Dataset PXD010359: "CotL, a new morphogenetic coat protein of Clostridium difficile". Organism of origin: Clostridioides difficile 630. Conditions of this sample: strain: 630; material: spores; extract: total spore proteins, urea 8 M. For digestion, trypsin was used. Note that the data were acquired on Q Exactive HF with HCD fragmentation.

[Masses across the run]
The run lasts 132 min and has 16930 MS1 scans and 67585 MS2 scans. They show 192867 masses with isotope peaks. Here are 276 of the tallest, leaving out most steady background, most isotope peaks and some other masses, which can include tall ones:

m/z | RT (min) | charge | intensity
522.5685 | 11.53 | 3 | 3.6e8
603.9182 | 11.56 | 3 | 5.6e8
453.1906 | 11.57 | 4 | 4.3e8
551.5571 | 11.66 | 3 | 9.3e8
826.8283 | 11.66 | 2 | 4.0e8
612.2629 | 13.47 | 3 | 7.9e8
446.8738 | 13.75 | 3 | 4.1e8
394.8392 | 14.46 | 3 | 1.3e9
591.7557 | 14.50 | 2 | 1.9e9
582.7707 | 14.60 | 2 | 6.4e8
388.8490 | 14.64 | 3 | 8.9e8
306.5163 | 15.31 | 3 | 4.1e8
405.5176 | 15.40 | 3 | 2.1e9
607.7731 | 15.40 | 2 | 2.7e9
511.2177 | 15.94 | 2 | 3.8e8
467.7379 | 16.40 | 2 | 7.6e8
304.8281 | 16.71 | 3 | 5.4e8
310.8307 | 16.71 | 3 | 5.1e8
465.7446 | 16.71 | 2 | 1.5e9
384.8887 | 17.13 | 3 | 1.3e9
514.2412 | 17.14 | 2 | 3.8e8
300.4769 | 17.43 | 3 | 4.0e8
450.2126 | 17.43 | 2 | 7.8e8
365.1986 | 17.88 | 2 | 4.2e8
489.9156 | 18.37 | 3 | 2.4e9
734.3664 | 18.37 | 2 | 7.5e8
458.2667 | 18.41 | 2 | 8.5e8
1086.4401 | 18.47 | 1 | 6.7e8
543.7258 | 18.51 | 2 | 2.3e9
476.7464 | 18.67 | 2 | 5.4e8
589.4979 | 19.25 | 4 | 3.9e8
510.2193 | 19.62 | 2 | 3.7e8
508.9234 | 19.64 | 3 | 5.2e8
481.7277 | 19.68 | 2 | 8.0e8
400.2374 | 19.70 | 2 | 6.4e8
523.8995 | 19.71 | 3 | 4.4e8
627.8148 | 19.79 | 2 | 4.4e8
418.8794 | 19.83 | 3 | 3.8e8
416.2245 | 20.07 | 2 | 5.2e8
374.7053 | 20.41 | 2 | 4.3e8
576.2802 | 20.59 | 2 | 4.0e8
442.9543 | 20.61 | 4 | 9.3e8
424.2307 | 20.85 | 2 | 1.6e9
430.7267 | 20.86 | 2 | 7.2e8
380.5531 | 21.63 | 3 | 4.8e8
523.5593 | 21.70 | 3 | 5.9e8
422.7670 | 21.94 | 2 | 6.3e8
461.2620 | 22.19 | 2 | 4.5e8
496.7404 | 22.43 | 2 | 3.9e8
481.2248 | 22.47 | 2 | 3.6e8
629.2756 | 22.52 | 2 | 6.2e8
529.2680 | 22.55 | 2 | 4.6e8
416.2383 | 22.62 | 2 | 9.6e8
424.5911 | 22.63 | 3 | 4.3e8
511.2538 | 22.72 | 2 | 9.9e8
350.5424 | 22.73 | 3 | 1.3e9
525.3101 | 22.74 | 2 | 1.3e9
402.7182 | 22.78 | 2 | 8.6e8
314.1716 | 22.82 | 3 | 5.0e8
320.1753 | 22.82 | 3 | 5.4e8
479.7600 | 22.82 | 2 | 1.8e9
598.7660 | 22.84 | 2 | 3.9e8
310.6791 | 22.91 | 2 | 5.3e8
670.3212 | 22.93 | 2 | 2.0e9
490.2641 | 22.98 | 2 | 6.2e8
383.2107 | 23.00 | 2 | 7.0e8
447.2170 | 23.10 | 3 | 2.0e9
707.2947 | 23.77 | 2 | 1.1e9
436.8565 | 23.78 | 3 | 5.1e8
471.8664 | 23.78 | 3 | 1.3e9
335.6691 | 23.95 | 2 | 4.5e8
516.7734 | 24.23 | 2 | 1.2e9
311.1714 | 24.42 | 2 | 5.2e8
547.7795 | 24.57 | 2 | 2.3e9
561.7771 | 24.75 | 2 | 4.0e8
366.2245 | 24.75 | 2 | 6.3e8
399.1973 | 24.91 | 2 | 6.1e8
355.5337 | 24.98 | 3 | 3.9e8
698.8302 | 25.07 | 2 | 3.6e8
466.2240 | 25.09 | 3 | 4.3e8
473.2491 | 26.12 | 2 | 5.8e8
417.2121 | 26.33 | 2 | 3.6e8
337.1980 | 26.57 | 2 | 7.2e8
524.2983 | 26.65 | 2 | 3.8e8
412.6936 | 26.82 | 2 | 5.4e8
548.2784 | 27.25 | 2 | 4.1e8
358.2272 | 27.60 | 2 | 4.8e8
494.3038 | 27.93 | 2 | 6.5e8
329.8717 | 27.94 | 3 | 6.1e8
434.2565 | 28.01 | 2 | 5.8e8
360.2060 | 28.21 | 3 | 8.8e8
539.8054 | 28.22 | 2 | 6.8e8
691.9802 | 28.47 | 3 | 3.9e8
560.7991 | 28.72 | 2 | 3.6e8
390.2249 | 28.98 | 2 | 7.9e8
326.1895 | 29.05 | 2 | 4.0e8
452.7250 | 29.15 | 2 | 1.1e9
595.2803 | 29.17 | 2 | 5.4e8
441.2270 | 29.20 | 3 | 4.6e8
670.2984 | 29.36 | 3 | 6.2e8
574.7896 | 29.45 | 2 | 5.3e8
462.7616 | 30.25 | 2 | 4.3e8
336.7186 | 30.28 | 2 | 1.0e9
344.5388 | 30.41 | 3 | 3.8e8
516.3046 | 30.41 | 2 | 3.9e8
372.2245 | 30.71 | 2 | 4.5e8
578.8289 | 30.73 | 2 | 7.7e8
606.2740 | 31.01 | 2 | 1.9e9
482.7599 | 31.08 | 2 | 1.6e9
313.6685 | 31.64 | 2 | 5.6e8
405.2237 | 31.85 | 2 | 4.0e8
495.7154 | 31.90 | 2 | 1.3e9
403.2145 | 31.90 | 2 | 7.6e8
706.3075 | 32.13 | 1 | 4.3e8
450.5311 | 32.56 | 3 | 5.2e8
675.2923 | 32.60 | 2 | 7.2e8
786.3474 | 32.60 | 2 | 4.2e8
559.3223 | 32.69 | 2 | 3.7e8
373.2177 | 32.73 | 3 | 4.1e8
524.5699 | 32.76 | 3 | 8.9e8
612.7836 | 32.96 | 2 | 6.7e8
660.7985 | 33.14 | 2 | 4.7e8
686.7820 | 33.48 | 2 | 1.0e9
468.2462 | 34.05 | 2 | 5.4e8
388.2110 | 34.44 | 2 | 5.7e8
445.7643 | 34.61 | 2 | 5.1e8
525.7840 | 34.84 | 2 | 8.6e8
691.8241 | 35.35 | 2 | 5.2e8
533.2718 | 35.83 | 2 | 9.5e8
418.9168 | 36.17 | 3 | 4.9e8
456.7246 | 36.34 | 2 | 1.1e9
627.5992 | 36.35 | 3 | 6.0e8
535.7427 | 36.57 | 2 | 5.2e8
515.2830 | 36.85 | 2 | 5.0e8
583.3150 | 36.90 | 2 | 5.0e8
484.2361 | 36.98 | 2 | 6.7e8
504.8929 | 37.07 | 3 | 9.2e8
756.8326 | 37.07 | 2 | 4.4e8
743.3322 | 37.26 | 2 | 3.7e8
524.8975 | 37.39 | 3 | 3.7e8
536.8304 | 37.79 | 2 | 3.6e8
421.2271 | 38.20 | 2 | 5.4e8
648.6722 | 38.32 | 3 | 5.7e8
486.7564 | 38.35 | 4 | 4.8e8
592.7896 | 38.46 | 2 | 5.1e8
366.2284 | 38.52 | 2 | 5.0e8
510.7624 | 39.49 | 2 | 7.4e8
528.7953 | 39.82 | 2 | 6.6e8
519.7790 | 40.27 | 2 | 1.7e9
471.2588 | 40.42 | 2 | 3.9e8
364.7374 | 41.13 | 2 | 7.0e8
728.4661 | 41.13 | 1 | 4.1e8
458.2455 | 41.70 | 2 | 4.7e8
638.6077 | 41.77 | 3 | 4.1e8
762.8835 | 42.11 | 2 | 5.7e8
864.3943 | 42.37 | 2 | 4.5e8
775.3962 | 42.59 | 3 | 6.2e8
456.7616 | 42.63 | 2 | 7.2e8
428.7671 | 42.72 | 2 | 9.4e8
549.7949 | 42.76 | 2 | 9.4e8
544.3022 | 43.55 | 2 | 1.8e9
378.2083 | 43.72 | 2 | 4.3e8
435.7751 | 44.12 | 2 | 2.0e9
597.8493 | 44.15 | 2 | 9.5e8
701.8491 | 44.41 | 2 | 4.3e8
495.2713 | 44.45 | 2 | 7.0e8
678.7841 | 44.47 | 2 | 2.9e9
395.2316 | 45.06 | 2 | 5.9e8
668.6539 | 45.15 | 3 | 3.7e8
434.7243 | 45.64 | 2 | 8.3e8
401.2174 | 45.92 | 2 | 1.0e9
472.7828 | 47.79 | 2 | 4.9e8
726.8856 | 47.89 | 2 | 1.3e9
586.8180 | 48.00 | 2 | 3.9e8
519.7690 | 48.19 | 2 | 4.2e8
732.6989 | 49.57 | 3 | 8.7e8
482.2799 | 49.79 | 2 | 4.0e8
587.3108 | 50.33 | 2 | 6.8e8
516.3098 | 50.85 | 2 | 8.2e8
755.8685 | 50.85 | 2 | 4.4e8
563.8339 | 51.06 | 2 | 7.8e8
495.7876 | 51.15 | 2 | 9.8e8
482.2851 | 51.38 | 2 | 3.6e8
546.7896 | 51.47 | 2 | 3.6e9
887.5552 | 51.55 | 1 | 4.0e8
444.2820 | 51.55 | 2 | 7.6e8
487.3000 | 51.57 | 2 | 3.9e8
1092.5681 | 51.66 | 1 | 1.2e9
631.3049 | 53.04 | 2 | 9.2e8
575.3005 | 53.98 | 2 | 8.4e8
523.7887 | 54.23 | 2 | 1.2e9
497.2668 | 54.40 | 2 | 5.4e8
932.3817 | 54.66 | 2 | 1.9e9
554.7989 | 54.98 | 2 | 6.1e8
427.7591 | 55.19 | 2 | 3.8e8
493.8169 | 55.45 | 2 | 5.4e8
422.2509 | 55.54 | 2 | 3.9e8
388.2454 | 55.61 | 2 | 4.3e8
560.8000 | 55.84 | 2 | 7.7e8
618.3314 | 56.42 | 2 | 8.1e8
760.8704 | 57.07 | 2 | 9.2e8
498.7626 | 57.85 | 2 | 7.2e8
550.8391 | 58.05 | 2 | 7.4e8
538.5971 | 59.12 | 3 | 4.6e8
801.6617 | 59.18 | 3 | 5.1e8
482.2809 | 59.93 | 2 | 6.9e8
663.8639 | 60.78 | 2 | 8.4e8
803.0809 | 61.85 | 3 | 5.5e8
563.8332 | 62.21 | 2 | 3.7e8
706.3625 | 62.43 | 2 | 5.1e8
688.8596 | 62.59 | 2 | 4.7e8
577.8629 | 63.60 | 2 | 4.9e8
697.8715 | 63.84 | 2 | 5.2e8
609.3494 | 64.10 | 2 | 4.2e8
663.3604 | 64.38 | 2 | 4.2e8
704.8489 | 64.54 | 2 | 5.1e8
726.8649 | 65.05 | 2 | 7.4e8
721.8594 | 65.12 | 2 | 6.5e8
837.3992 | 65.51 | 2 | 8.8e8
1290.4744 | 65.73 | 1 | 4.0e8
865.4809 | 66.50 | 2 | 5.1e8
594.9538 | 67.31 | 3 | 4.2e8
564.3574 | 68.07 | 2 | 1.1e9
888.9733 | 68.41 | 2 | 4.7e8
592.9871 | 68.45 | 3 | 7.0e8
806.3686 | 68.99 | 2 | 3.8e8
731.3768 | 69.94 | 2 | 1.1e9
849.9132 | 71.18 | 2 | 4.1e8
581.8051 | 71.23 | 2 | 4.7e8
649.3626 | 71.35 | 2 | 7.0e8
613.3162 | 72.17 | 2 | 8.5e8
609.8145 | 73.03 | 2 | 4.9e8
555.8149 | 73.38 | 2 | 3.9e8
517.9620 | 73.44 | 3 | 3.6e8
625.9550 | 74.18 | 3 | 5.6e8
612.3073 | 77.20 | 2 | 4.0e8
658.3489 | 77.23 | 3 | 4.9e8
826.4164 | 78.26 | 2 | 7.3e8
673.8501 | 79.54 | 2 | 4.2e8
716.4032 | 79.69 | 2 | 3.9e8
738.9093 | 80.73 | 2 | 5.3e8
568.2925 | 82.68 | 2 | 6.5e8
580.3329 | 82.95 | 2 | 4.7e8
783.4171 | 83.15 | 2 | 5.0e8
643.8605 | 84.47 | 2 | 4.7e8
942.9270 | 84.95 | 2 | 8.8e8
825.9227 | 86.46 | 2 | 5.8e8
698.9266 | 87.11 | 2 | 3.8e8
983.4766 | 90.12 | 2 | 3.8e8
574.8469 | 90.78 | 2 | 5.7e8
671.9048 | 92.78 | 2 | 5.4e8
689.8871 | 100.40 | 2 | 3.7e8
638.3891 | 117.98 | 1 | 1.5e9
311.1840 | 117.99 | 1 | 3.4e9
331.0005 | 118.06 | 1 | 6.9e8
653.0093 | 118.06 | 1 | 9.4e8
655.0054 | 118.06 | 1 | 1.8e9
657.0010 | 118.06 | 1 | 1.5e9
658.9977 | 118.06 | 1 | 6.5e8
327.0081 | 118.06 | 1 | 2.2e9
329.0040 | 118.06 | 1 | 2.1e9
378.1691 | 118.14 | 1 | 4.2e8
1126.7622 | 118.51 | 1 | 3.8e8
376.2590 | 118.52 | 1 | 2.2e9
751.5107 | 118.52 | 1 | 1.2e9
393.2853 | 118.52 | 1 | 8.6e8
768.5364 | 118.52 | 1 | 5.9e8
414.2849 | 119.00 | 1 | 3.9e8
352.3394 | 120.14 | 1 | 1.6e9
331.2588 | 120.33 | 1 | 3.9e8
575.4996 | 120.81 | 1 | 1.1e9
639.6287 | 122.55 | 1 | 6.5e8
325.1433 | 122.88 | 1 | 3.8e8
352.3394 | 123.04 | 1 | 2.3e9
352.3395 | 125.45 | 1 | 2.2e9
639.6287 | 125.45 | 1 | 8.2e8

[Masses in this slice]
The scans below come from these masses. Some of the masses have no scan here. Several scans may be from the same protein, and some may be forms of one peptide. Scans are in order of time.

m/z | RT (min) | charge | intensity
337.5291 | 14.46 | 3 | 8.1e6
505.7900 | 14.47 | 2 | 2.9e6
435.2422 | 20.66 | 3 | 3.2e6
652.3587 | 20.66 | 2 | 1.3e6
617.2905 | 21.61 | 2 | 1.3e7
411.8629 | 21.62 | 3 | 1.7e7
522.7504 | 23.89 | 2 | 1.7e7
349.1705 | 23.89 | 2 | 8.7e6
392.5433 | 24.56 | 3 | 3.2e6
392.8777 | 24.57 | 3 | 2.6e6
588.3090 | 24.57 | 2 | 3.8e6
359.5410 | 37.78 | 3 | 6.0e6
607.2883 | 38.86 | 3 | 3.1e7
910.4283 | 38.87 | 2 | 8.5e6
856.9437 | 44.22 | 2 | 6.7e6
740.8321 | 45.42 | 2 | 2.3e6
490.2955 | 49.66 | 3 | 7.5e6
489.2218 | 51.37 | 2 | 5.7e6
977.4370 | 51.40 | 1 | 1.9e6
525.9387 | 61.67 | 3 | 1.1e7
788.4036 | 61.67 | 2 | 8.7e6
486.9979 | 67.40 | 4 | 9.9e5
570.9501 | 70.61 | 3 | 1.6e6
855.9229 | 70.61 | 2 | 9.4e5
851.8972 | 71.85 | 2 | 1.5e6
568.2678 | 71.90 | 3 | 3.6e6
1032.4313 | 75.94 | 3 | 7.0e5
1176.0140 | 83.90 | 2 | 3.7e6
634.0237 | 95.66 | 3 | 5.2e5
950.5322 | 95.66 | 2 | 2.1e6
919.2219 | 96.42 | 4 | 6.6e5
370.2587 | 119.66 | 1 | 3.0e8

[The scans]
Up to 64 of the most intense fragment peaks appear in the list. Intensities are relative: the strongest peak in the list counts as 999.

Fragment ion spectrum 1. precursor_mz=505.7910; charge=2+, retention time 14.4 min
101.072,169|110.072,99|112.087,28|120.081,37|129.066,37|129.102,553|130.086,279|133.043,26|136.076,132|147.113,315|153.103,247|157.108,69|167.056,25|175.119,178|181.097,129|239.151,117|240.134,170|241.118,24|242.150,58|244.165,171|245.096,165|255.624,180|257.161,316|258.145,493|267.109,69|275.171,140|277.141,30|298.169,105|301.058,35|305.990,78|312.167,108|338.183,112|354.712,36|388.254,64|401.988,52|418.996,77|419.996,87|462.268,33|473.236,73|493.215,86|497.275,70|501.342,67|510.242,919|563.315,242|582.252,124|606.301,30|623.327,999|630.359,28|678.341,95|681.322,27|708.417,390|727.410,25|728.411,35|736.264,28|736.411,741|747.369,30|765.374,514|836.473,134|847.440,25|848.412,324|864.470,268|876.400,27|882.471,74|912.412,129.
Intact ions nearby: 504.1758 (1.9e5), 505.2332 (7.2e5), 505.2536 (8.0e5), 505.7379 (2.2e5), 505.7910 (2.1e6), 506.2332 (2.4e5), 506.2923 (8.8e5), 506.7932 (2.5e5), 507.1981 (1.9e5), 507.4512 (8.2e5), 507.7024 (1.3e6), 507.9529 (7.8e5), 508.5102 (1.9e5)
Peak identities: y1 +K at 147.113, y2 +Q at 275.171, y3 +I at 388.254, y4 +I at 501.342, b4 at 510.242, b4^2 at 255.624, b5 +I at 623.327, b5^2 at 312.167, b6 +I at 736.411, b7 +Q at 864.470, y1-H2O at 129.102, y1-NH3 at 130.086, y2-H2O at 257.161, y2-NH3 at 258.145, b2-NH3 at 277.141, b4-NH3 at 493.215, b5-NH3 at 606.301, b7-NH3 at 847.440, a6 at 708.417, a7 at 836.473, precursor-NH3^2 at 497.275, int. IQ at 242.150, imm(Q) at 101.072, imm(H) at 110.072, imm(R-NH3) at 112.087
Interpretation: RHTDIIQK (confidence 0.99)

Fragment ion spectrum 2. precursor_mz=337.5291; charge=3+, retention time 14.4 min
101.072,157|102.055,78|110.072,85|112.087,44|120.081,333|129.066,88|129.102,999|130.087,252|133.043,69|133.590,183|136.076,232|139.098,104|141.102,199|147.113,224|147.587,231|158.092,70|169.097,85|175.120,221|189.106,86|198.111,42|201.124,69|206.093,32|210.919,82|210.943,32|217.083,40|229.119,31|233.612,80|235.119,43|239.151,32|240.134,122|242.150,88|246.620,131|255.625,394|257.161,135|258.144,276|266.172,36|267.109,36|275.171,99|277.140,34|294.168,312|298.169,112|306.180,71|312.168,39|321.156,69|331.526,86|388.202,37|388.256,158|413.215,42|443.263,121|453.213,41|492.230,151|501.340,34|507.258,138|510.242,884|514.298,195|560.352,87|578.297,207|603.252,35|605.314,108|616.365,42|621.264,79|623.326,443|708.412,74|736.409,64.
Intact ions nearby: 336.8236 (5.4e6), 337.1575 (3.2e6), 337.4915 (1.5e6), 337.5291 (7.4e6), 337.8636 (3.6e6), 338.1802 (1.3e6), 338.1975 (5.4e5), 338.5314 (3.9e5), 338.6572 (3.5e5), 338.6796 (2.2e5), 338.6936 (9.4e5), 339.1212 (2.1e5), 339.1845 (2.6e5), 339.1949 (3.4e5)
The same neutral mass as scan 1, at another charge and at about the same time. Recurring here: that scan's b4^2, b5, b5^2, b6, y1, y2, y3 and y4.
Peak identities: y1 +K at 147.113, y2 +Q at 275.171, y3 +I at 388.256, y4 +I at 501.340, y5 +D at 616.365, b2 +RH at 294.168, b2^2 at 147.587, b3^2 +T at 198.111, b4 +D at 510.242, b4^2 at 255.625, b5 +I at 623.326, b5^2 at 312.168, b6 +I at 736.409, y1-H2O at 129.102, y1-NH3 at 130.087, y2-H2O at 257.161, y2-NH3 at 258.144, b2-NH3 at 277.140, b3-H2O^2 at 189.106, b4-H2O at 492.230, b4-H2O^2 at 246.620, b5-H2O at 605.314, a2 at 266.172, a6 at 708.412, precursor-H2O^3 at 331.526, int. DI-CO at 201.124, int. TD at 217.083, int. DI at 229.119, int. IQ at 242.150, imm(Q) at 101.072, imm(H) at 110.072, imm(R-NH3) at 112.087
Interpretation: RHTDIIQK (confidence 0.99)

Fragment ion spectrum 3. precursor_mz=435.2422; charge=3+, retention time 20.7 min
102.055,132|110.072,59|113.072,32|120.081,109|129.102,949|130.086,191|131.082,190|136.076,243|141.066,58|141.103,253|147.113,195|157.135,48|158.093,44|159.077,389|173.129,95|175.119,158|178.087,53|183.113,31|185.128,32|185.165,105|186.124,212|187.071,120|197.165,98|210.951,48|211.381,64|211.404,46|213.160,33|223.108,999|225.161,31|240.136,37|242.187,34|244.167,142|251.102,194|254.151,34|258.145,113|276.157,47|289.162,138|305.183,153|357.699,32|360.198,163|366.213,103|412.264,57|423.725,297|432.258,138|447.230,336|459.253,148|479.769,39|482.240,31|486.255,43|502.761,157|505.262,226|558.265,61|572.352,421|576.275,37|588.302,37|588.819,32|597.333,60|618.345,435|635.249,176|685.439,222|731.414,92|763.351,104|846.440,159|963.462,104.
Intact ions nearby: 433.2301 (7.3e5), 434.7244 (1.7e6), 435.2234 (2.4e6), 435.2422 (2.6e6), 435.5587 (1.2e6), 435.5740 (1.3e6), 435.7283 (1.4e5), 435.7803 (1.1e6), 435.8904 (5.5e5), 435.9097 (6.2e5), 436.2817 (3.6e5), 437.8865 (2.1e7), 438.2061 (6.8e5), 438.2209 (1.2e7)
Peak identities: y1 +K at 147.113, y2 +E at 276.157, y5 +DDE at 635.249, y6 +K at 763.351, y8 +SL at 963.462, y8^2 at 482.240, y10^2 +LV at 588.302, b2 +KL at 242.187, y1-H2O at 129.102, y1-NH3 at 130.086, y2-H2O at 258.145, b2-NH3 at 225.161, imm(E) at 102.055
Interpretation: KLVSLKDDEEK (confidence 0.90)

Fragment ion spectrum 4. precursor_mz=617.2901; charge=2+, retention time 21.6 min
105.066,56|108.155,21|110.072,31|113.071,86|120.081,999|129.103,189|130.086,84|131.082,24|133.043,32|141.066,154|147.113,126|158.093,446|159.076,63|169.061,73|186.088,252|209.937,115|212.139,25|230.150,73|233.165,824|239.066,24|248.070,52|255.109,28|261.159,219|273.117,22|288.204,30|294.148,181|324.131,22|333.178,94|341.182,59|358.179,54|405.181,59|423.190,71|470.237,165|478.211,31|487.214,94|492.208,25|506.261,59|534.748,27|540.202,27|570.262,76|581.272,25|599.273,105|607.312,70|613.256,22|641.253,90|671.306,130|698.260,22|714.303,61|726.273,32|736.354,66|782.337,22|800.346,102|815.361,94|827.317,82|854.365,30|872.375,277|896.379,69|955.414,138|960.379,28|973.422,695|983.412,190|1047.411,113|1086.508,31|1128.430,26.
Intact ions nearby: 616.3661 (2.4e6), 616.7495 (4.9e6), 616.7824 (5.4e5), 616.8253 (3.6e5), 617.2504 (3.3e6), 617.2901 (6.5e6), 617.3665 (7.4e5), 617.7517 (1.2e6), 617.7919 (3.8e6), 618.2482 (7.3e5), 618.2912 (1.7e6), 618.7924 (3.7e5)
Peak identities: y1 +K at 147.113, y3 +GE at 333.178, y4 +H at 470.237, y5 +E at 599.273, y6 +D at 714.303, y7 +T at 815.361, y8 +G at 872.375, y9 +T at 973.422, y9^2 at 487.214, y10 +L at 1086.508, b2 +FL at 261.159, y1-H2O at 129.103, y1-NH3 at 130.086, y5-H2O at 581.272, y8-H2O at 854.365, y9-H2O at 955.414, y9-H2O^2 at 478.211, y10-H2O^2 at 534.748, a2 at 233.165, int. TG-CO at 131.082, int. TG-H2O at 141.066, int. TG at 159.076, int. EHG at 324.131, imm(H) at 110.072, imm(F) at 120.081
Interpretation: FLTGTDEHGEK (confidence 0.99)
Probably co-isolated: NASC(cam)ETFEM(ox)K/2 at m/z 616.75, with b2 at 186.088, y2 at 294.148, y3 at 423.190, y4 at 570.262, y5 at 671.306, y6 at 800.346, y7 at 960.379, y8 at 1047.411

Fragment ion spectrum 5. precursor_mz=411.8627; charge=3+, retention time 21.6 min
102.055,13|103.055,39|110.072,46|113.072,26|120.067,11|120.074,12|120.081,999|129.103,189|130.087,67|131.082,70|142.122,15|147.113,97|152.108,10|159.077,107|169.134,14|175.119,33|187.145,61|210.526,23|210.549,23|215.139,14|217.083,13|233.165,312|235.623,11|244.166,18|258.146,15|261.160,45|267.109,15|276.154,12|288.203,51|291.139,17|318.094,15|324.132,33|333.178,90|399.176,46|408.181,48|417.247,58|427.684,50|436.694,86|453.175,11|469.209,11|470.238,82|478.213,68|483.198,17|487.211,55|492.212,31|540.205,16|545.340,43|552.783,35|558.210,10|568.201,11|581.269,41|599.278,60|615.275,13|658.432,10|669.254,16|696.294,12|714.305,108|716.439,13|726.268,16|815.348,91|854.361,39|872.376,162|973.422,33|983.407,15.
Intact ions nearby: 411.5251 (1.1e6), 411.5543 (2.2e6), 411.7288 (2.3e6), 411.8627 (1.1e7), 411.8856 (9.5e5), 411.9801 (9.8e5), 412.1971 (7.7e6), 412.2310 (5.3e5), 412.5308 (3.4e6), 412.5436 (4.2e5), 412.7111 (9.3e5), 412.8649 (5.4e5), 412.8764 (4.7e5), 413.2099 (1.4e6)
The same neutral mass as scan 4, in a different charge state and at about the same time. Shared peaks include that scan's y3, y4, y5, y6, y7, y8, y9 and y9^2.
Peak identities: y1 +K at 147.113, y2 +E at 276.154, y3 +G at 333.178, y4 +H at 470.238, y4^2 at 235.623, y5 +E at 599.278, y6 +D at 714.305, y7 +T at 815.348, y7^2 at 408.181, y8 +G at 872.376, y8^2 at 436.694, y9 +T at 973.422, y9^2 at 487.211, b2 +FL at 261.160, y1-H2O at 129.103, y1-NH3 at 130.087, y2-H2O at 258.146, y5-H2O at 581.269, y5-H2O^2 at 291.139, y6-H2O at 696.294, y7-H2O^2 at 399.176, y8-H2O at 854.361, y8-H2O^2 at 427.684, y9-H2O^2 at 478.213, a2 at 233.165, int. TG-CO at 131.082, int. TG at 159.077, int. LT-CO at 187.145, int. LT at 215.139, int. TD at 217.083, int. EH at 267.109, int. EHG at 324.132, int. EHGE at 453.175, imm(E) at 102.055, imm(H) at 110.072, imm(F) at 120.081
Interpretation: FLTGTDEHGEK (confidence 0.99)

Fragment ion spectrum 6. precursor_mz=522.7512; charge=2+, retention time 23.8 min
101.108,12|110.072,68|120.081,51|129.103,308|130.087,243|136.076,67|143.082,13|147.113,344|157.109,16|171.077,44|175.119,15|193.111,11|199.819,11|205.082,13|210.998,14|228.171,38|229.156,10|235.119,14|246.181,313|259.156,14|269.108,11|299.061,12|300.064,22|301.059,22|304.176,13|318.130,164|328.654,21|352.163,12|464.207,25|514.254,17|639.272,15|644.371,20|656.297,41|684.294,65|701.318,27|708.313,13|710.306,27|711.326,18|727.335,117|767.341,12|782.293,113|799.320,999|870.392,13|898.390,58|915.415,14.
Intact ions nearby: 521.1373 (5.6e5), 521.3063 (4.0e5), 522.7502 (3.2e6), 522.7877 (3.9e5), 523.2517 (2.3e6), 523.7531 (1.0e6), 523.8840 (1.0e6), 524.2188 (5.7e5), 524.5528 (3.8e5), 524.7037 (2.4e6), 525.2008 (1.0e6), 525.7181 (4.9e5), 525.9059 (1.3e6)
Peak identities: y1 +K at 147.113, y2 +V at 246.181, b2 +RF at 304.176, b3 +C(cam) at 464.207, b5 +GY at 684.294, b6 +D at 799.320, b7 +V at 898.390, y1-H2O at 129.103, y1-NH3 at 130.087, y2-H2O at 228.171, y2-NH3 at 229.156, b6-NH3 at 782.293, a5 at 656.297, a7 at 870.392, imm(K) at 101.108, imm(F) at 120.081, imm(Y) at 136.076
Interpretation: RFC(cam)GYDVK (confidence 0.99)

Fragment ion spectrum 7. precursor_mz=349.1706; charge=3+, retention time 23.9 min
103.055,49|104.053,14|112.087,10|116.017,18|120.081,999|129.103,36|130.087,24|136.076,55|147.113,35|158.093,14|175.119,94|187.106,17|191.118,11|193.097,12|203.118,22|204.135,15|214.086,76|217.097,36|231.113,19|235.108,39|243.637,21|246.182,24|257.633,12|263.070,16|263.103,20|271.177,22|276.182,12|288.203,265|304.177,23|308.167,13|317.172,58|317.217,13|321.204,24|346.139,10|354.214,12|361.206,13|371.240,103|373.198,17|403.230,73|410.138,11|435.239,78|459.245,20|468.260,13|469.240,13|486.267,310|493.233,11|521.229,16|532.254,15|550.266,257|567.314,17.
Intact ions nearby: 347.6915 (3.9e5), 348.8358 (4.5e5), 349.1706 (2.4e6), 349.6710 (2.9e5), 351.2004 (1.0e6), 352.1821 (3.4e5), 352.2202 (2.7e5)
Peak identities: y1 +K at 147.113, y2 +V at 246.182, y3 +D at 361.206, b2 +RF at 304.177, b4 +C(cam)G at 521.229, y1-H2O at 129.103, y1-NH3 at 130.087, a2 at 276.182, a4 at 493.233, imm(R-NH3) at 112.087, imm(F) at 120.081, imm(Y) at 136.076
Interpretation: RFC(cam)GYDVK with an M+1 precursor (confidence 0.70)

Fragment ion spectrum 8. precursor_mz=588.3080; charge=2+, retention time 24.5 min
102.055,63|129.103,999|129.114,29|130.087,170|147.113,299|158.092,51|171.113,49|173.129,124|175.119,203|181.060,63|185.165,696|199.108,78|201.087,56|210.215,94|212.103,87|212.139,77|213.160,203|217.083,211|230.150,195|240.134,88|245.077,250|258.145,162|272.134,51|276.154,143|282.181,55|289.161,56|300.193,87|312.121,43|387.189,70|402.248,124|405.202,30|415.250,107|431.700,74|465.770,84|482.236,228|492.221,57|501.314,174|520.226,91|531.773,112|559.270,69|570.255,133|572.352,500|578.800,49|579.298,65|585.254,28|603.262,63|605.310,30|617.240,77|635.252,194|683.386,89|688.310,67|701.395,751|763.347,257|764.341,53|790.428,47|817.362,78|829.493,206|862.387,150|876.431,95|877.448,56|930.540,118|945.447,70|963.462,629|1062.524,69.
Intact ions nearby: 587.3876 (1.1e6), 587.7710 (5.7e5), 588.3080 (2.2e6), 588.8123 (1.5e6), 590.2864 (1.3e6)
Relative to scan 3, the neutral mass is about 128.10 Da lighter. Recurring here: scan 3's y1, y2, y5, y6, y8 and y8^2.
Peak identities: y1 +K at 147.113, y2 +E at 276.154, y3 +E at 405.202, y4 +D at 520.226, y5 +D at 635.252, y6 +K at 763.347, y7 +L at 876.431, y8 +S at 963.462, y8^2 at 482.236, y9 +V at 1062.524, y9^2 at 531.773, b2 +LV at 213.160, b3 +S at 300.193, y1-H2O at 129.103, y1-NH3 at 130.087, y2-H2O at 258.145, y3-H2O at 387.189, y5-H2O at 617.240, y8-H2O at 945.447, b3-H2O at 282.181, a2 at 185.165, imm(E) at 102.055
Interpretation: LVSLKDDEEK (confidence 0.90)

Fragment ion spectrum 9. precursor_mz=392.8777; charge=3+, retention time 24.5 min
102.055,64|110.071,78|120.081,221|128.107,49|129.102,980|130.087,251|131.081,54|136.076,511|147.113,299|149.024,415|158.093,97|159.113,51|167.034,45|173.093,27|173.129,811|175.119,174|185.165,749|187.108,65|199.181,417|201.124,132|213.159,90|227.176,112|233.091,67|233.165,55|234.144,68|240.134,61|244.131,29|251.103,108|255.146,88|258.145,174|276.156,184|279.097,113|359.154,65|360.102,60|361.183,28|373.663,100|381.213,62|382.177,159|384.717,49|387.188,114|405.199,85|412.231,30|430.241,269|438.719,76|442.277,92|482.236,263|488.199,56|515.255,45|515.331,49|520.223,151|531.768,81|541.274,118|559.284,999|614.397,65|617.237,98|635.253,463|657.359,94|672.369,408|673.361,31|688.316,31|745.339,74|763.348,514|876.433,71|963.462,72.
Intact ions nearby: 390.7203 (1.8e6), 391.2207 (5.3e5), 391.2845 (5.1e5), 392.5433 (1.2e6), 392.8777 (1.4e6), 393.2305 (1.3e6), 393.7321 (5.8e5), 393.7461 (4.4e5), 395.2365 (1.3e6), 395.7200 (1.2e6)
Peak identities: y1 +K at 147.113, y2 +E at 276.156, y3 +E at 405.199, y4 +D at 520.223, y5 +D at 635.253, y6 +K at 763.348, y6^2 at 382.177, y7 +L at 876.433, y7^2 at 438.719, y8 +S at 963.462, y8^2 at 482.236, y9^2 +V at 531.768, b2 +LV at 213.159, b9^2 at 515.255, y1-H2O at 129.102, y1-NH3 at 130.087, y2-H2O at 258.145, y3-H2O at 387.188, y5-H2O at 617.237, y6-H2O at 745.339, y6-NH3^2 at 373.663, a2 at 185.165, int. KDD at 359.154, int. DDE at 360.102, int. KDDE at 488.199, imm(E) at 102.055
Interpretation: LVSLKDDEEK with an M+1 precursor (confidence 0.99)

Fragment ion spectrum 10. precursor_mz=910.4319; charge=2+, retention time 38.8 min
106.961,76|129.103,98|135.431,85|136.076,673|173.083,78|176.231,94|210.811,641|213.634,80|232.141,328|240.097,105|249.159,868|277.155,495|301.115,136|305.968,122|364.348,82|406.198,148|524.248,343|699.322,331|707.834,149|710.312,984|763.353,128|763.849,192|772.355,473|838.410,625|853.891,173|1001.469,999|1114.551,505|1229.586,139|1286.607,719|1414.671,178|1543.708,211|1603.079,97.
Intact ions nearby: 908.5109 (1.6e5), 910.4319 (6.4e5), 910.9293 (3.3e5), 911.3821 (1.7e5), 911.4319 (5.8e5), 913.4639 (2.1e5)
Peak identities: y2 +GR at 232.141, y4 +YE at 524.248, y6 +GE at 710.312, y7 +K at 838.410, y8 +Y at 1001.469, y9 +I at 1114.551, y10 +D at 1229.586, y11 +G at 1286.607, y12 +Q at 1414.671, y12^2 at 707.834, y13 +E at 1543.708, y13^2 at 772.355, y14^2 +Y at 853.891, b2 +LY at 277.155, b3 +E at 406.198, y12-NH3^2 at 699.322, y13-H2O^2 at 763.353, y13-NH3^2 at 763.849, a2 at 249.159, int. QGD at 301.115, imm(Y) at 136.076
Interpretation: LYEQGDIYKGEYEGR (confidence 0.99)

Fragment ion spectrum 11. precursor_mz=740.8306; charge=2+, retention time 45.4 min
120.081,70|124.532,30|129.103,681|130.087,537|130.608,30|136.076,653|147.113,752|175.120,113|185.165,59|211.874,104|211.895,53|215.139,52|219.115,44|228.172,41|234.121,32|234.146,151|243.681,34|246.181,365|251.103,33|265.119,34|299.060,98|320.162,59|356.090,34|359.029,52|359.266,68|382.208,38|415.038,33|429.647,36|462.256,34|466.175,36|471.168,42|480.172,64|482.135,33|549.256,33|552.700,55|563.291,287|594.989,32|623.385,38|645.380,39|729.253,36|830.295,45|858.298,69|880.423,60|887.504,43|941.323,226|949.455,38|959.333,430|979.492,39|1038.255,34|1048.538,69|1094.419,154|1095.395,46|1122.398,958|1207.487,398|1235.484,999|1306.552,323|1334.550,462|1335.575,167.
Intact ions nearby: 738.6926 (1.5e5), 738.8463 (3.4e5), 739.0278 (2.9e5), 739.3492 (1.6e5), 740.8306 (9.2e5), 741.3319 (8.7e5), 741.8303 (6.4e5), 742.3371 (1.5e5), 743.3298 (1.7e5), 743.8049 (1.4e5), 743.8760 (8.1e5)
Peak identities: y1 +K at 147.113, y2 +V at 246.181, y3 +L at 359.266, y5 +TY at 623.385, y9^2 at 563.291, b3 +C(pyrocam)PD at 356.090, b6 +C(cam)GR at 729.253, b7 +E at 858.298, b7^2 at 429.647, b8 +T at 959.333, b8^2 at 480.172, b9 +Y at 1122.398, b10 +L at 1235.484, b11 +V at 1334.550, y1-H2O at 129.103, y1-NH3 at 130.087, y2-H2O at 228.172, b8-H2O at 941.323, b8-H2O^2 at 471.168, b9-H2O^2 at 552.700, a7 at 830.295, a10 at 1207.487, a11 at 1306.552, int. TY at 265.119, imm(Y) at 136.076
Interpretation: C(pyrocam)PDC(cam)GRETYLVK (confidence 0.70)

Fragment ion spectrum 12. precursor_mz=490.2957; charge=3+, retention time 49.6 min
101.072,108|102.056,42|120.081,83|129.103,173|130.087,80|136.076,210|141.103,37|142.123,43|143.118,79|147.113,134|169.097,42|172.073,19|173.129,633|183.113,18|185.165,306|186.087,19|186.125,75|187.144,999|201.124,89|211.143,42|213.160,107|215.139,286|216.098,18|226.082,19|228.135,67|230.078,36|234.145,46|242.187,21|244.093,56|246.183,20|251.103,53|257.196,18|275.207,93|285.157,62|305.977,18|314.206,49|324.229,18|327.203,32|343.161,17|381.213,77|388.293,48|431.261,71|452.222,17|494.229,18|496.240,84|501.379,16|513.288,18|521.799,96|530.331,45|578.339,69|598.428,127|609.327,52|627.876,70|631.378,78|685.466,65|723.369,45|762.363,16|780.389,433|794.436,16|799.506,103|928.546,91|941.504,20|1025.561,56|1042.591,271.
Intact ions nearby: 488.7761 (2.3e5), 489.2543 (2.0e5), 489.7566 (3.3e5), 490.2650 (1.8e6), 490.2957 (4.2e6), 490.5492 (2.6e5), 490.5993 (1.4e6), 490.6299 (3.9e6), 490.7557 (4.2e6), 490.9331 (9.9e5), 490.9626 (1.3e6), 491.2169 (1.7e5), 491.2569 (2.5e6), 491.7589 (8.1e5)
Peak identities: y1 +K at 147.113, y2 +K at 275.207, y3 +I at 388.293, y4 +I at 501.379, y5 +P at 598.428, y6 +S at 685.466, y7 +N at 799.506, y8 +E at 928.546, y9 +N at 1042.591, y9^2 at 521.799, y10^2 +I at 578.339, y11^2 +V at 627.876, b2 +TL at 215.139, b3 +V at 314.206, y1-H2O at 129.103, y1-NH3 at 130.087, y2-H2O at 257.196, y9-NH3 at 1025.561, y9-NH3^2 at 513.288, a2 at 187.144, int. LV-CO at 185.165, int. PI at 211.143, int. LV at 213.160, int. NE-CO at 216.098, int. NE-H2O at 226.082, int. IN at 228.135, int. IK at 242.187, int. NE at 244.093, int. PII at 324.229, int. VIN at 327.203, imm(E) at 102.056
Interpretation: TLVINENSPIIKK (confidence 0.99)

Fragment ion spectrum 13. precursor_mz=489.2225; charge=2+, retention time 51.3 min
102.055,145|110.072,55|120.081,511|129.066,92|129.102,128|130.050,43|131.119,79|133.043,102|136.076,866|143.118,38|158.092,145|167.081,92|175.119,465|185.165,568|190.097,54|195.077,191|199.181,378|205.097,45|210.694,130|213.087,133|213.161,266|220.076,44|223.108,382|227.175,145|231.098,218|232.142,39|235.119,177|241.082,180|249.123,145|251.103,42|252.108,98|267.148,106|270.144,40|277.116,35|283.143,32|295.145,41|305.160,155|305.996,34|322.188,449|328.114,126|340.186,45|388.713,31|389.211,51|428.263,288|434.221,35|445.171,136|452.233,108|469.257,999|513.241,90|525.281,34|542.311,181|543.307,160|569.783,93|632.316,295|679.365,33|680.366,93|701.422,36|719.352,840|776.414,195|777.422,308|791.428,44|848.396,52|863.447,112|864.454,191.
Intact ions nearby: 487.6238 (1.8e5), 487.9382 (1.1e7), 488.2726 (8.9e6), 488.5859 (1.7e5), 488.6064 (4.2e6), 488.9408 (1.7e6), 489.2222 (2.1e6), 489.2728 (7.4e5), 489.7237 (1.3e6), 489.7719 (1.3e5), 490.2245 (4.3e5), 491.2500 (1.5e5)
Peak identities: y1 +R at 175.119, y2 +F at 322.188, y3 +F at 469.257, y4 +Y at 632.316, y5 +S at 719.352, y6 +E at 848.396, y1-NH3 at 158.092, y2-NH3 at 305.160, y3-NH3 at 452.233, b2-H2O at 241.082, b3-H2O at 328.114, a1 at 102.055, a2 at 231.098, int. SY-CO at 223.108, int. SY at 251.103, int. FF-CO at 267.148, int. FF at 295.145, imm(F) at 120.081, imm(Y) at 136.076
Interpretation: EESYFFR (confidence 0.99)
Probably co-isolated: VLILC(cam)SPHNPVGR/3 at m/z 487.94, with b2 at 213.161, y2 at 232.142, y4 at 428.263, y6 at 679.365, y7 at 776.414, y8 at 863.447

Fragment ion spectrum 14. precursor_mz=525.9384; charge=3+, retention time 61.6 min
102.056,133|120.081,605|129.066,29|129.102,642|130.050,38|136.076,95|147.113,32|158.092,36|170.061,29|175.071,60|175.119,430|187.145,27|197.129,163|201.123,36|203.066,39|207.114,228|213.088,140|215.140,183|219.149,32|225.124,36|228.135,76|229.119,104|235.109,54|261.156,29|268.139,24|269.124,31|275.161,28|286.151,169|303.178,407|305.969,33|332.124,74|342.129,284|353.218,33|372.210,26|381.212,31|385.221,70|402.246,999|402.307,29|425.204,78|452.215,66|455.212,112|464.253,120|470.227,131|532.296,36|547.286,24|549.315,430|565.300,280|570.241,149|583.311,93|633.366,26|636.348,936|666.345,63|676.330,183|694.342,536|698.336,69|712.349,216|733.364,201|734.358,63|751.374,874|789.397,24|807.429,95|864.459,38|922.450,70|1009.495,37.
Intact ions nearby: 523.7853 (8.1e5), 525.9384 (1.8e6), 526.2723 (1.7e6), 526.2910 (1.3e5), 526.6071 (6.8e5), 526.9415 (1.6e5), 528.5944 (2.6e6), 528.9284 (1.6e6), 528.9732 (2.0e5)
Peak identities: y1 +R at 175.119, y2 +Q at 303.178, y3 +V at 402.246, y4 +F at 549.315, y4^2 at 275.161, y5 +S at 636.348, y6 +D at 751.374, y7 +L at 864.459, b5 at 583.311, b6 +E at 712.349, y1-NH3 at 158.092, y2-NH3 at 286.151, y3-NH3 at 385.221, y6-H2O at 733.364, b2-H2O at 225.124, b3-H2O at 353.218, b5-H2O at 565.300, b6-H2O at 694.342, b7-H2O at 807.429, b8-H2O at 922.450, a1 at 102.056, a2 at 215.140, int. DS-CO at 175.071, int. LD-CO at 201.123, int. DS at 203.066, int. SF-CO at 207.114, int. PD at 213.088, int. VQ at 228.135, int. LD at 229.119, int. SF at 235.109, int. PDE at 342.129, int. PDEL at 455.212, int. KPDE at 470.227, int. PDELD at 570.241, imm(F) at 120.081
Interpretation: ELKPDELDSFVQR (confidence 0.99)

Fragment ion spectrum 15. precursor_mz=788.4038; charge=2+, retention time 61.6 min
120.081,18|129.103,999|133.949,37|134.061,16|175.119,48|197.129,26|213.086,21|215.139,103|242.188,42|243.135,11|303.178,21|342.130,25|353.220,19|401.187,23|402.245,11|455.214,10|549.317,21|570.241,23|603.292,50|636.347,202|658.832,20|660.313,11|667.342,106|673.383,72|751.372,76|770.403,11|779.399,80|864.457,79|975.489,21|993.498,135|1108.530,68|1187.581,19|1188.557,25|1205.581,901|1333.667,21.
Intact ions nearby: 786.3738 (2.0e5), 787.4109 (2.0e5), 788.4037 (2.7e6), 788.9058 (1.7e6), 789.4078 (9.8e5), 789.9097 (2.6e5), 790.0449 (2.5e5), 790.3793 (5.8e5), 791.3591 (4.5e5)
The same neutral mass as scan 14, at another charge and at about the same time. Recurring here: scan 14's y1, y2, y3, y4, y5, y6 and y7.
Peak identities: y1 +R at 175.119, y2 +Q at 303.178, y3 +V at 402.245, y4 +F at 549.317, y5 +S at 636.347, y6 +D at 751.372, y7 +L at 864.457, y8 +E at 993.498, y9 +D at 1108.530, y10 +P at 1205.581, y10^2 at 603.292, y11 +K at 1333.667, y11^2 at 667.342, b2 +EL at 243.135, y8-H2O at 975.489, y10-H2O at 1187.581, y10-NH3 at 1188.557, y11-NH3^2 at 658.832, b3-H2O at 353.220, a2 at 215.139, precursor-H2O^2 at 779.399, int. PD at 213.086, int. LK at 242.188, int. PDE at 342.130, int. PDEL at 455.214, int. PDELD at 570.241, imm(F) at 120.081
Interpretation: ELKPDELDSFVQR (confidence 0.99)

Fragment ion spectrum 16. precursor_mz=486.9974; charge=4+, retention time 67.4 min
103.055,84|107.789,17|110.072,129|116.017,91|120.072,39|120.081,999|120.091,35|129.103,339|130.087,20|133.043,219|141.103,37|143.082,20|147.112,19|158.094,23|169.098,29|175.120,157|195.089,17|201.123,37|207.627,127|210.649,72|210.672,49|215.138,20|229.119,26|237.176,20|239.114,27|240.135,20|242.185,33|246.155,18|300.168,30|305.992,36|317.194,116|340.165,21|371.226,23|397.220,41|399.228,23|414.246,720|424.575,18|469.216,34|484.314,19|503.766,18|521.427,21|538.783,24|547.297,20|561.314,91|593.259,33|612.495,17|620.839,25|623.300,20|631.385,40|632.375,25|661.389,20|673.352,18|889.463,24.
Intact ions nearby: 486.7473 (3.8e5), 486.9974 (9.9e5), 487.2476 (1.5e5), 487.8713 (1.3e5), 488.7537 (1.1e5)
Peak identities: y1 +R at 175.120, y2 +A at 246.155, y3 +A at 317.194, y4 +P at 414.246, y4^2 at 207.627, y5 +F at 561.314, y10^2 at 593.259, b2 +LK at 242.185, b3 +E at 371.226, b4 +L at 484.314, b5 +F at 631.385, b9^2 at 538.783, y1-NH3 at 158.094, y3-NH3 at 300.168, y4-NH3 at 397.220, y8-H2O^2 at 469.216, int. PA-CO at 141.103, int. AA at 143.082, int. PA at 169.098, int. PAA at 240.135, imm(F) at 120.081, imm(C(cam)) at 133.043
Interpretation: LKELFKDDSFC(cam)FPAAR with an M+1 precursor (confidence 0.99)

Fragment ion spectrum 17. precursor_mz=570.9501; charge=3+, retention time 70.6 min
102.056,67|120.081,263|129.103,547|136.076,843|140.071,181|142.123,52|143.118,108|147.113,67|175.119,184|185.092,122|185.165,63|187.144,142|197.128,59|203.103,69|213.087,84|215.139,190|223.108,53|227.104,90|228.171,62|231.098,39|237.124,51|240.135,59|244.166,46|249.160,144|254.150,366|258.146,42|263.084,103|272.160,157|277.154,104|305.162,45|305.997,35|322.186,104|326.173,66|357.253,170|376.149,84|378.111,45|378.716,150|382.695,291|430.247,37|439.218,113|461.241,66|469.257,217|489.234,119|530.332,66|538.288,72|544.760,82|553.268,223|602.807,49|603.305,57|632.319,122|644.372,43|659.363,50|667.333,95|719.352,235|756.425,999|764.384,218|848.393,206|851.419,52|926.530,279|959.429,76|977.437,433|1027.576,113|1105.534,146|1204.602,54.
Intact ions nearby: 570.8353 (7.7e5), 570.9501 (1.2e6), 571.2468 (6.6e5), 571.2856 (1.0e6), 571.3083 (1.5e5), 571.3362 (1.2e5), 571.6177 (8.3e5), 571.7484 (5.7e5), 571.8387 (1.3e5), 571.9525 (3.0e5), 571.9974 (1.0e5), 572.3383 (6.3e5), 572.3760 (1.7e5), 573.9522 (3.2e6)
Against scan 13, this peptide measures about 733.40 Da heavier. The peaks in common include scan 13's y1, y2, y3, y4, y5 and y6.
Peak identities: y1 +R at 175.119, y2 +F at 322.186, y3 +F at 469.257, y4 +Y at 632.319, y5 +S at 719.352, y6 +E at 848.393, y7 +E at 977.437, y8 +K at 1105.534, y8^2 at 553.268, y9 +V at 1204.602, y9^2 at 602.807, b2 +ET at 231.098, y2-NH3 at 305.162, y7-H2O at 959.429, y8-NH3^2 at 544.760, b2-H2O at 213.087, b3-H2O at 376.149, b4-H2O at 489.234, a1 at 102.056, a2 at 203.103, imm(F) at 120.081, imm(Y) at 136.076, y9^2 13C at 603.305
Interpretation: ETYLVKEESYFFR (confidence 0.99)
Probably co-isolated: ITGIPEELIR/2 at m/z 570.83, with b2 at 215.139, b3 at 272.160, y4 at 530.332, y6 at 756.425, y8 at 926.530, y9 at 1027.576

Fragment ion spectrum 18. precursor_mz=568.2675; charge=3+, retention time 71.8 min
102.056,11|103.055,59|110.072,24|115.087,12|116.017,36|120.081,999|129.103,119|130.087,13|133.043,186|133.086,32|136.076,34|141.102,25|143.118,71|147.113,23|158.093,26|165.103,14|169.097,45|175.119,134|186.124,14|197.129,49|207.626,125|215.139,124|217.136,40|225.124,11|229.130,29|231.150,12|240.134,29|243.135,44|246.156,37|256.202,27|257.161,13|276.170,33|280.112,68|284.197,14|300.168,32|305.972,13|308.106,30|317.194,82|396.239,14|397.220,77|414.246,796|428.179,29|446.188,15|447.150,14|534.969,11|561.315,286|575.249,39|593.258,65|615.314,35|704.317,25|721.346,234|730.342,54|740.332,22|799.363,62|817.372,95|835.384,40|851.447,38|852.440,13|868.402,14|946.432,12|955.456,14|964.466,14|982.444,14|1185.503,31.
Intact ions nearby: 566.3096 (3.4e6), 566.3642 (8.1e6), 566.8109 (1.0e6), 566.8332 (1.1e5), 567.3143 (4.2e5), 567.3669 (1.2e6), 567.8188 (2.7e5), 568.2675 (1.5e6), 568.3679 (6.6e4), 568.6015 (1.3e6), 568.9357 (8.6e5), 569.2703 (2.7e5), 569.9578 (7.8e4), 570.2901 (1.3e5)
Peak identities: y1 +R at 175.119, y2 +A at 246.156, y3 +A at 317.194, y4 +P at 414.246, y4^2 at 207.626, y5 +F at 561.315, y6 +C(cam) at 721.346, y8 +SF at 955.456, y10 +DD at 1185.503, y10^2 at 593.258, b2 +EL at 243.135, b7 at 835.384, b8 +F at 982.444, y1-NH3 at 158.093, y2-NH3 at 229.130, y3-NH3 at 300.168, y4-H2O at 396.239, y4-NH3 at 397.220, y6-NH3 at 704.317, b2-H2O at 225.124, b5-H2O at 615.314, b6-H2O at 730.342, b7-H2O at 817.372, a1 at 102.056, a2 at 215.139, int. PA-CO at 141.102, int. PA at 169.097, int. PAA at 240.134, int. FK at 276.170, int. FC(cam)-CO at 280.112, int. FC(cam) at 308.106, int. KDDS at 446.188, imm(F) at 120.081, imm(C(cam)) at 133.043
Interpretation: ELFKDDSFC(cam)FPAAR (confidence 0.99)

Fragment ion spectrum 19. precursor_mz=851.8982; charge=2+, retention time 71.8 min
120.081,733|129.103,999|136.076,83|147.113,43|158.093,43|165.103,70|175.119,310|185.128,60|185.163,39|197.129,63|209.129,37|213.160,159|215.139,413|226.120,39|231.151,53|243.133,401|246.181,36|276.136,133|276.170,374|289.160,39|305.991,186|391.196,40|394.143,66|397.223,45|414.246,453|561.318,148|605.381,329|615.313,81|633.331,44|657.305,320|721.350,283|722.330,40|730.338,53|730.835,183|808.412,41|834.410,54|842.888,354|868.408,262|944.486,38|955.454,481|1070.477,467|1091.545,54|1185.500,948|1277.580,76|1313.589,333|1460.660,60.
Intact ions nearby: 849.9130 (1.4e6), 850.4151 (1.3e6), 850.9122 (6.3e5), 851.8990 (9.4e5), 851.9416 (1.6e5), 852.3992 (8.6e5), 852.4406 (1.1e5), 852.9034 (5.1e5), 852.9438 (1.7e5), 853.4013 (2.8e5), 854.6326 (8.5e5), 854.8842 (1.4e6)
Same neutral mass as scan 18, in a different charge state and at about the same time. The peaks in common include that scan's b2, y1, y4, y5, y6, y8 and y10.
Peak identities: y1 +R at 175.119, y4 +PAA at 414.246, y5 +F at 561.318, y6 +C(cam) at 721.350, y7 +F at 868.408, y8 +S at 955.454, y9 +D at 1070.477, y10 +D at 1185.500, y11 +K at 1313.589, y11^2 at 657.305, y12 +F at 1460.660, y12^2 at 730.835, b2 +EL at 243.133, b5 +FKD at 633.331, y1-NH3 at 158.093, y4-NH3 at 397.223, y12-NH3^2 at 722.330, b5-H2O at 615.313, b6-H2O at 730.338, a2 at 215.139, precursor-H2O^2 at 842.888, int. FK at 276.170, int. FKD at 391.196, imm(F) at 120.081
Interpretation: ELFKDDSFC(cam)FPAAR (confidence 0.99)

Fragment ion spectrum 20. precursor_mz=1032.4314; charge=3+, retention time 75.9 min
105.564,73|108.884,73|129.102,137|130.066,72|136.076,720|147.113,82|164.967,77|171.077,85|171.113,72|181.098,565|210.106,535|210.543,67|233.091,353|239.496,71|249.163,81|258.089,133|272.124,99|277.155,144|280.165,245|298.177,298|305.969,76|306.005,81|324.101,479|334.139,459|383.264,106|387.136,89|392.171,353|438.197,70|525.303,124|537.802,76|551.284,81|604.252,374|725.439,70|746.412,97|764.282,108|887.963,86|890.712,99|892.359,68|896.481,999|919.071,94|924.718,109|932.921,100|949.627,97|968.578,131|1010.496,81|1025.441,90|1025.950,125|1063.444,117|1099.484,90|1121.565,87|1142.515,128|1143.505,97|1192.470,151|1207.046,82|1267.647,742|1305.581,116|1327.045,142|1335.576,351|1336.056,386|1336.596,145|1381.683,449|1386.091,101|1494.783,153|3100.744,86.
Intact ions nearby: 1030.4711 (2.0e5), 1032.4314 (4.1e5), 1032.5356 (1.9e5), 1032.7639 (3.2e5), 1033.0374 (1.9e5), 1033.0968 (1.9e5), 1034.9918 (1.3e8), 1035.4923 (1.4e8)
Peak identities: y3 +C(cam)GR at 392.171, y5 +PD at 604.252, y6 +C(cam) at 764.282, y7 +K at 892.359, y9 +GN at 1063.444, y10 +E at 1192.470, y11 +L at 1305.581, y17^2 at 1025.441, y19^2 +SF at 1142.515, y20^2 +E at 1207.046, y22^2 +PC(cam) at 1335.576, y22^3 at 890.712, y23^2 +T at 1386.091, b2 +YC(cam) at 324.101, y22-NH3^2 at 1327.045, int. PC(cam)E at 387.136, imm(Y) at 136.076, y17^2 13C at 1025.950
Interpretation: YC(cam)TPC(cam)ESFWTESQLLEGNKC(cam)PDC(cam)GR with an M+1 precursor (confidence 0.95)

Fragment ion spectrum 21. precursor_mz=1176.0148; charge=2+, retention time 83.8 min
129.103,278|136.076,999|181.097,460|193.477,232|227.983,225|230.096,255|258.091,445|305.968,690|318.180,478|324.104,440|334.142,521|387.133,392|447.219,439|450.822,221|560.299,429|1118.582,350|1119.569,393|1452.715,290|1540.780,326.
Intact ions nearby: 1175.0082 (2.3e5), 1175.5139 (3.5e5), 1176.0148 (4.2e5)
Peak identities: y3 +GNK at 318.180, y4 +E at 447.219, y5 +L at 560.299, y10 at 1118.582, b2 +YC(cam) at 324.104, y1-H2O at 129.103, imm(Y) at 136.076
Interpretation: YC(cam)TPC(cam)ESFWTESQLLEGNK with an M+2 precursor (confidence 0.85)

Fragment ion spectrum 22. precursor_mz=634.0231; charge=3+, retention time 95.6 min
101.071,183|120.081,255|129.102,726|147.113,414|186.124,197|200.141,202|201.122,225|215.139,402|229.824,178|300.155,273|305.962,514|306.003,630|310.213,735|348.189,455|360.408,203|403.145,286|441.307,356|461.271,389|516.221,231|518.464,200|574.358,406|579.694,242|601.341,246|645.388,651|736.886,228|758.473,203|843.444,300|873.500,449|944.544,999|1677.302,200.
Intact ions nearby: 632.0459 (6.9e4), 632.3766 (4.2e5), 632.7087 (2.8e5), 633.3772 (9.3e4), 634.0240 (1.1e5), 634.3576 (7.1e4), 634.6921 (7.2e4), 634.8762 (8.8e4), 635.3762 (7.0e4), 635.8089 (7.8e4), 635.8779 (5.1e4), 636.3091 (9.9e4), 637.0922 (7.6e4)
Peak identities: y1 +K at 147.113, y3 +SN at 348.189, y4 +L at 461.271, y5 +L at 574.358, y6 +A at 645.388, y7 +L at 758.473, y8 +D at 873.500, y9 +A at 944.544, b2 +IT at 215.139, b4 +LI at 441.307, b5 +C(cam) at 601.341, b7 +NQ at 843.444, y1-H2O at 129.102, b3-H2O at 310.213, int. LS at 201.122, int. IAD at 300.155, int. IC(cam)NQ at 516.221, imm(Q) at 101.071
Interpretation: ITLIC(cam)NQIADLALLSNK (confidence 0.99)

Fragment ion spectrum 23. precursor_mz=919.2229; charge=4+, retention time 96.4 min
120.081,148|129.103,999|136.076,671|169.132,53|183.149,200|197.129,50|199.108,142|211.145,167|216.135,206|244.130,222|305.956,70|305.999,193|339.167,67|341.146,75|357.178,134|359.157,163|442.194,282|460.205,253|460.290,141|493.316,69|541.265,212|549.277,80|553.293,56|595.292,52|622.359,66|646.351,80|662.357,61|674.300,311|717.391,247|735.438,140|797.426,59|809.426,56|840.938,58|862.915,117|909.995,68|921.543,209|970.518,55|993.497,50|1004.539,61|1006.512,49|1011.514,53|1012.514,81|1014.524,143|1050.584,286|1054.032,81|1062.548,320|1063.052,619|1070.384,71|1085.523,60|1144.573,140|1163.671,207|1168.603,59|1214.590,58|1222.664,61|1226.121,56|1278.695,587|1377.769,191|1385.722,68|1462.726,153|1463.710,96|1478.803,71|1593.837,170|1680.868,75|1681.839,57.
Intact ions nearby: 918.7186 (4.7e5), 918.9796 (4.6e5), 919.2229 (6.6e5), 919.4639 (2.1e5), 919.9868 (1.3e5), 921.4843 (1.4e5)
Peak identities: y4 at 460.290, y6 +AD at 646.351, y7 +A at 717.391, y10 +STV at 1004.539, y14 at 1462.726, y19^2 at 970.518, y21^2 +PS at 1062.548, b2 +SK at 216.135, b7 at 809.426, b9 +TT at 1011.514, y21-NH3^2 at 1054.032, b2-NH3 at 199.108, b9-H2O at 993.497, int. VAAD at 357.178, int. AADT at 359.157, int. PSGGLH at 549.277, imm(F) at 120.081, imm(Y) at 136.076, b9 13C at 1012.514, y21^2 13C at 1063.052
Interpretation: SKPSFYVTTPIYYPSGGLHIGHTYSTVAADTIAR with an M+3 precursor (confidence 0.90)

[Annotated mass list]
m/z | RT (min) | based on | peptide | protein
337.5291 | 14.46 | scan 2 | RHTDIIQK | metG
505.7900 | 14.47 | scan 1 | RHTDIIQK | metG
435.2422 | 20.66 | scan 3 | KLVSLKDDEEK | htpG
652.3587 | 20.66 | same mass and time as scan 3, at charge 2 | KLVSLKDDEEK | htpG
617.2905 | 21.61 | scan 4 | FLTGTDEHGEK | metG
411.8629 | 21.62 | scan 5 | FLTGTDEHGEK | metG
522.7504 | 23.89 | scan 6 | RFC(cam)GYDVK | metG
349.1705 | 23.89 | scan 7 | RFC(cam)GYDVK with an M+1 precursor (uncertain) | metG, if the peptide is right
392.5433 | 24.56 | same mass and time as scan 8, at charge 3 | LVSLKDDEEK | htpG
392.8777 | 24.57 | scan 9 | LVSLKDDEEK with an M+1 precursor | htpG
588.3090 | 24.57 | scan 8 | LVSLKDDEEK | htpG
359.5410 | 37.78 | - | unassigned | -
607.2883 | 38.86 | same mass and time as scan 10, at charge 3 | LYEQGDIYKGEYEGR | metG
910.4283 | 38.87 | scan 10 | LYEQGDIYKGEYEGR | metG
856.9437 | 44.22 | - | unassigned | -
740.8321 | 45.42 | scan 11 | C(pyrocam)PDC(cam)GRETYLVK (uncertain) | metG, if the peptide is right
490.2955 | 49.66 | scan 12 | TLVINENSPIIKK | htpG
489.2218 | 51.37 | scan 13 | EESYFFR | metG
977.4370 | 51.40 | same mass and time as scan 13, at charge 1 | EESYFFR | metG
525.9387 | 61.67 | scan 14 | ELKPDELDSFVQR | htpG
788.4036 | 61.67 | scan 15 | ELKPDELDSFVQR | htpG
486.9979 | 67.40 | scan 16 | LKELFKDDSFC(cam)FPAAR with an M+1 precursor | metG
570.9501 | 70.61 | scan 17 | ETYLVKEESYFFR | metG
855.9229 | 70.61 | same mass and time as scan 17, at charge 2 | ETYLVKEESYFFR | metG
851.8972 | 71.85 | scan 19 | ELFKDDSFC(cam)FPAAR | metG
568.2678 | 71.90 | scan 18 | ELFKDDSFC(cam)FPAAR | metG
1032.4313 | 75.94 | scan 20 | YC(cam)TPC(cam)ESFWTESQLLEGNKC(cam)PDC(cam)GR with an M+1 precursor | metG
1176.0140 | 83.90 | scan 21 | YC(cam)TPC(cam)ESFWTESQLLEGNK with an M+2 precursor | metG
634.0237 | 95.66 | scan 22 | ITLIC(cam)NQIADLALLSNK | htpG
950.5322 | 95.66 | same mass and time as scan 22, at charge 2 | ITLIC(cam)NQIADLALLSNK | htpG
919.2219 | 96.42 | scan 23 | SKPSFYVTTPIYYPSGGLHIGHTYSTVAADTIAR with an M+3 precursor | metG
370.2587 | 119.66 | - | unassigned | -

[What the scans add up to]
- Scans 1, 2, 4, 5, 6, 10, 13, 16, 17, 18, 19, 20, 21 and 23: 11 peptides of Methionine--tRNA ligase (metG, Q181D9). These scans cover residues 2-35, 38-56, 100-107, 112-164 and 172-187 of its 645 residues. Scans 7 and 11 may belong here too.
- Scans 3, 8, 9, 12, 14, 15 and 22: 5 peptides of Heat shock protein 90 (Heat shock protein HtpG)(High temperature protein G) (htpG, Q18D10). These scans cover residues 579-601 and 605-634 of its 645 residues.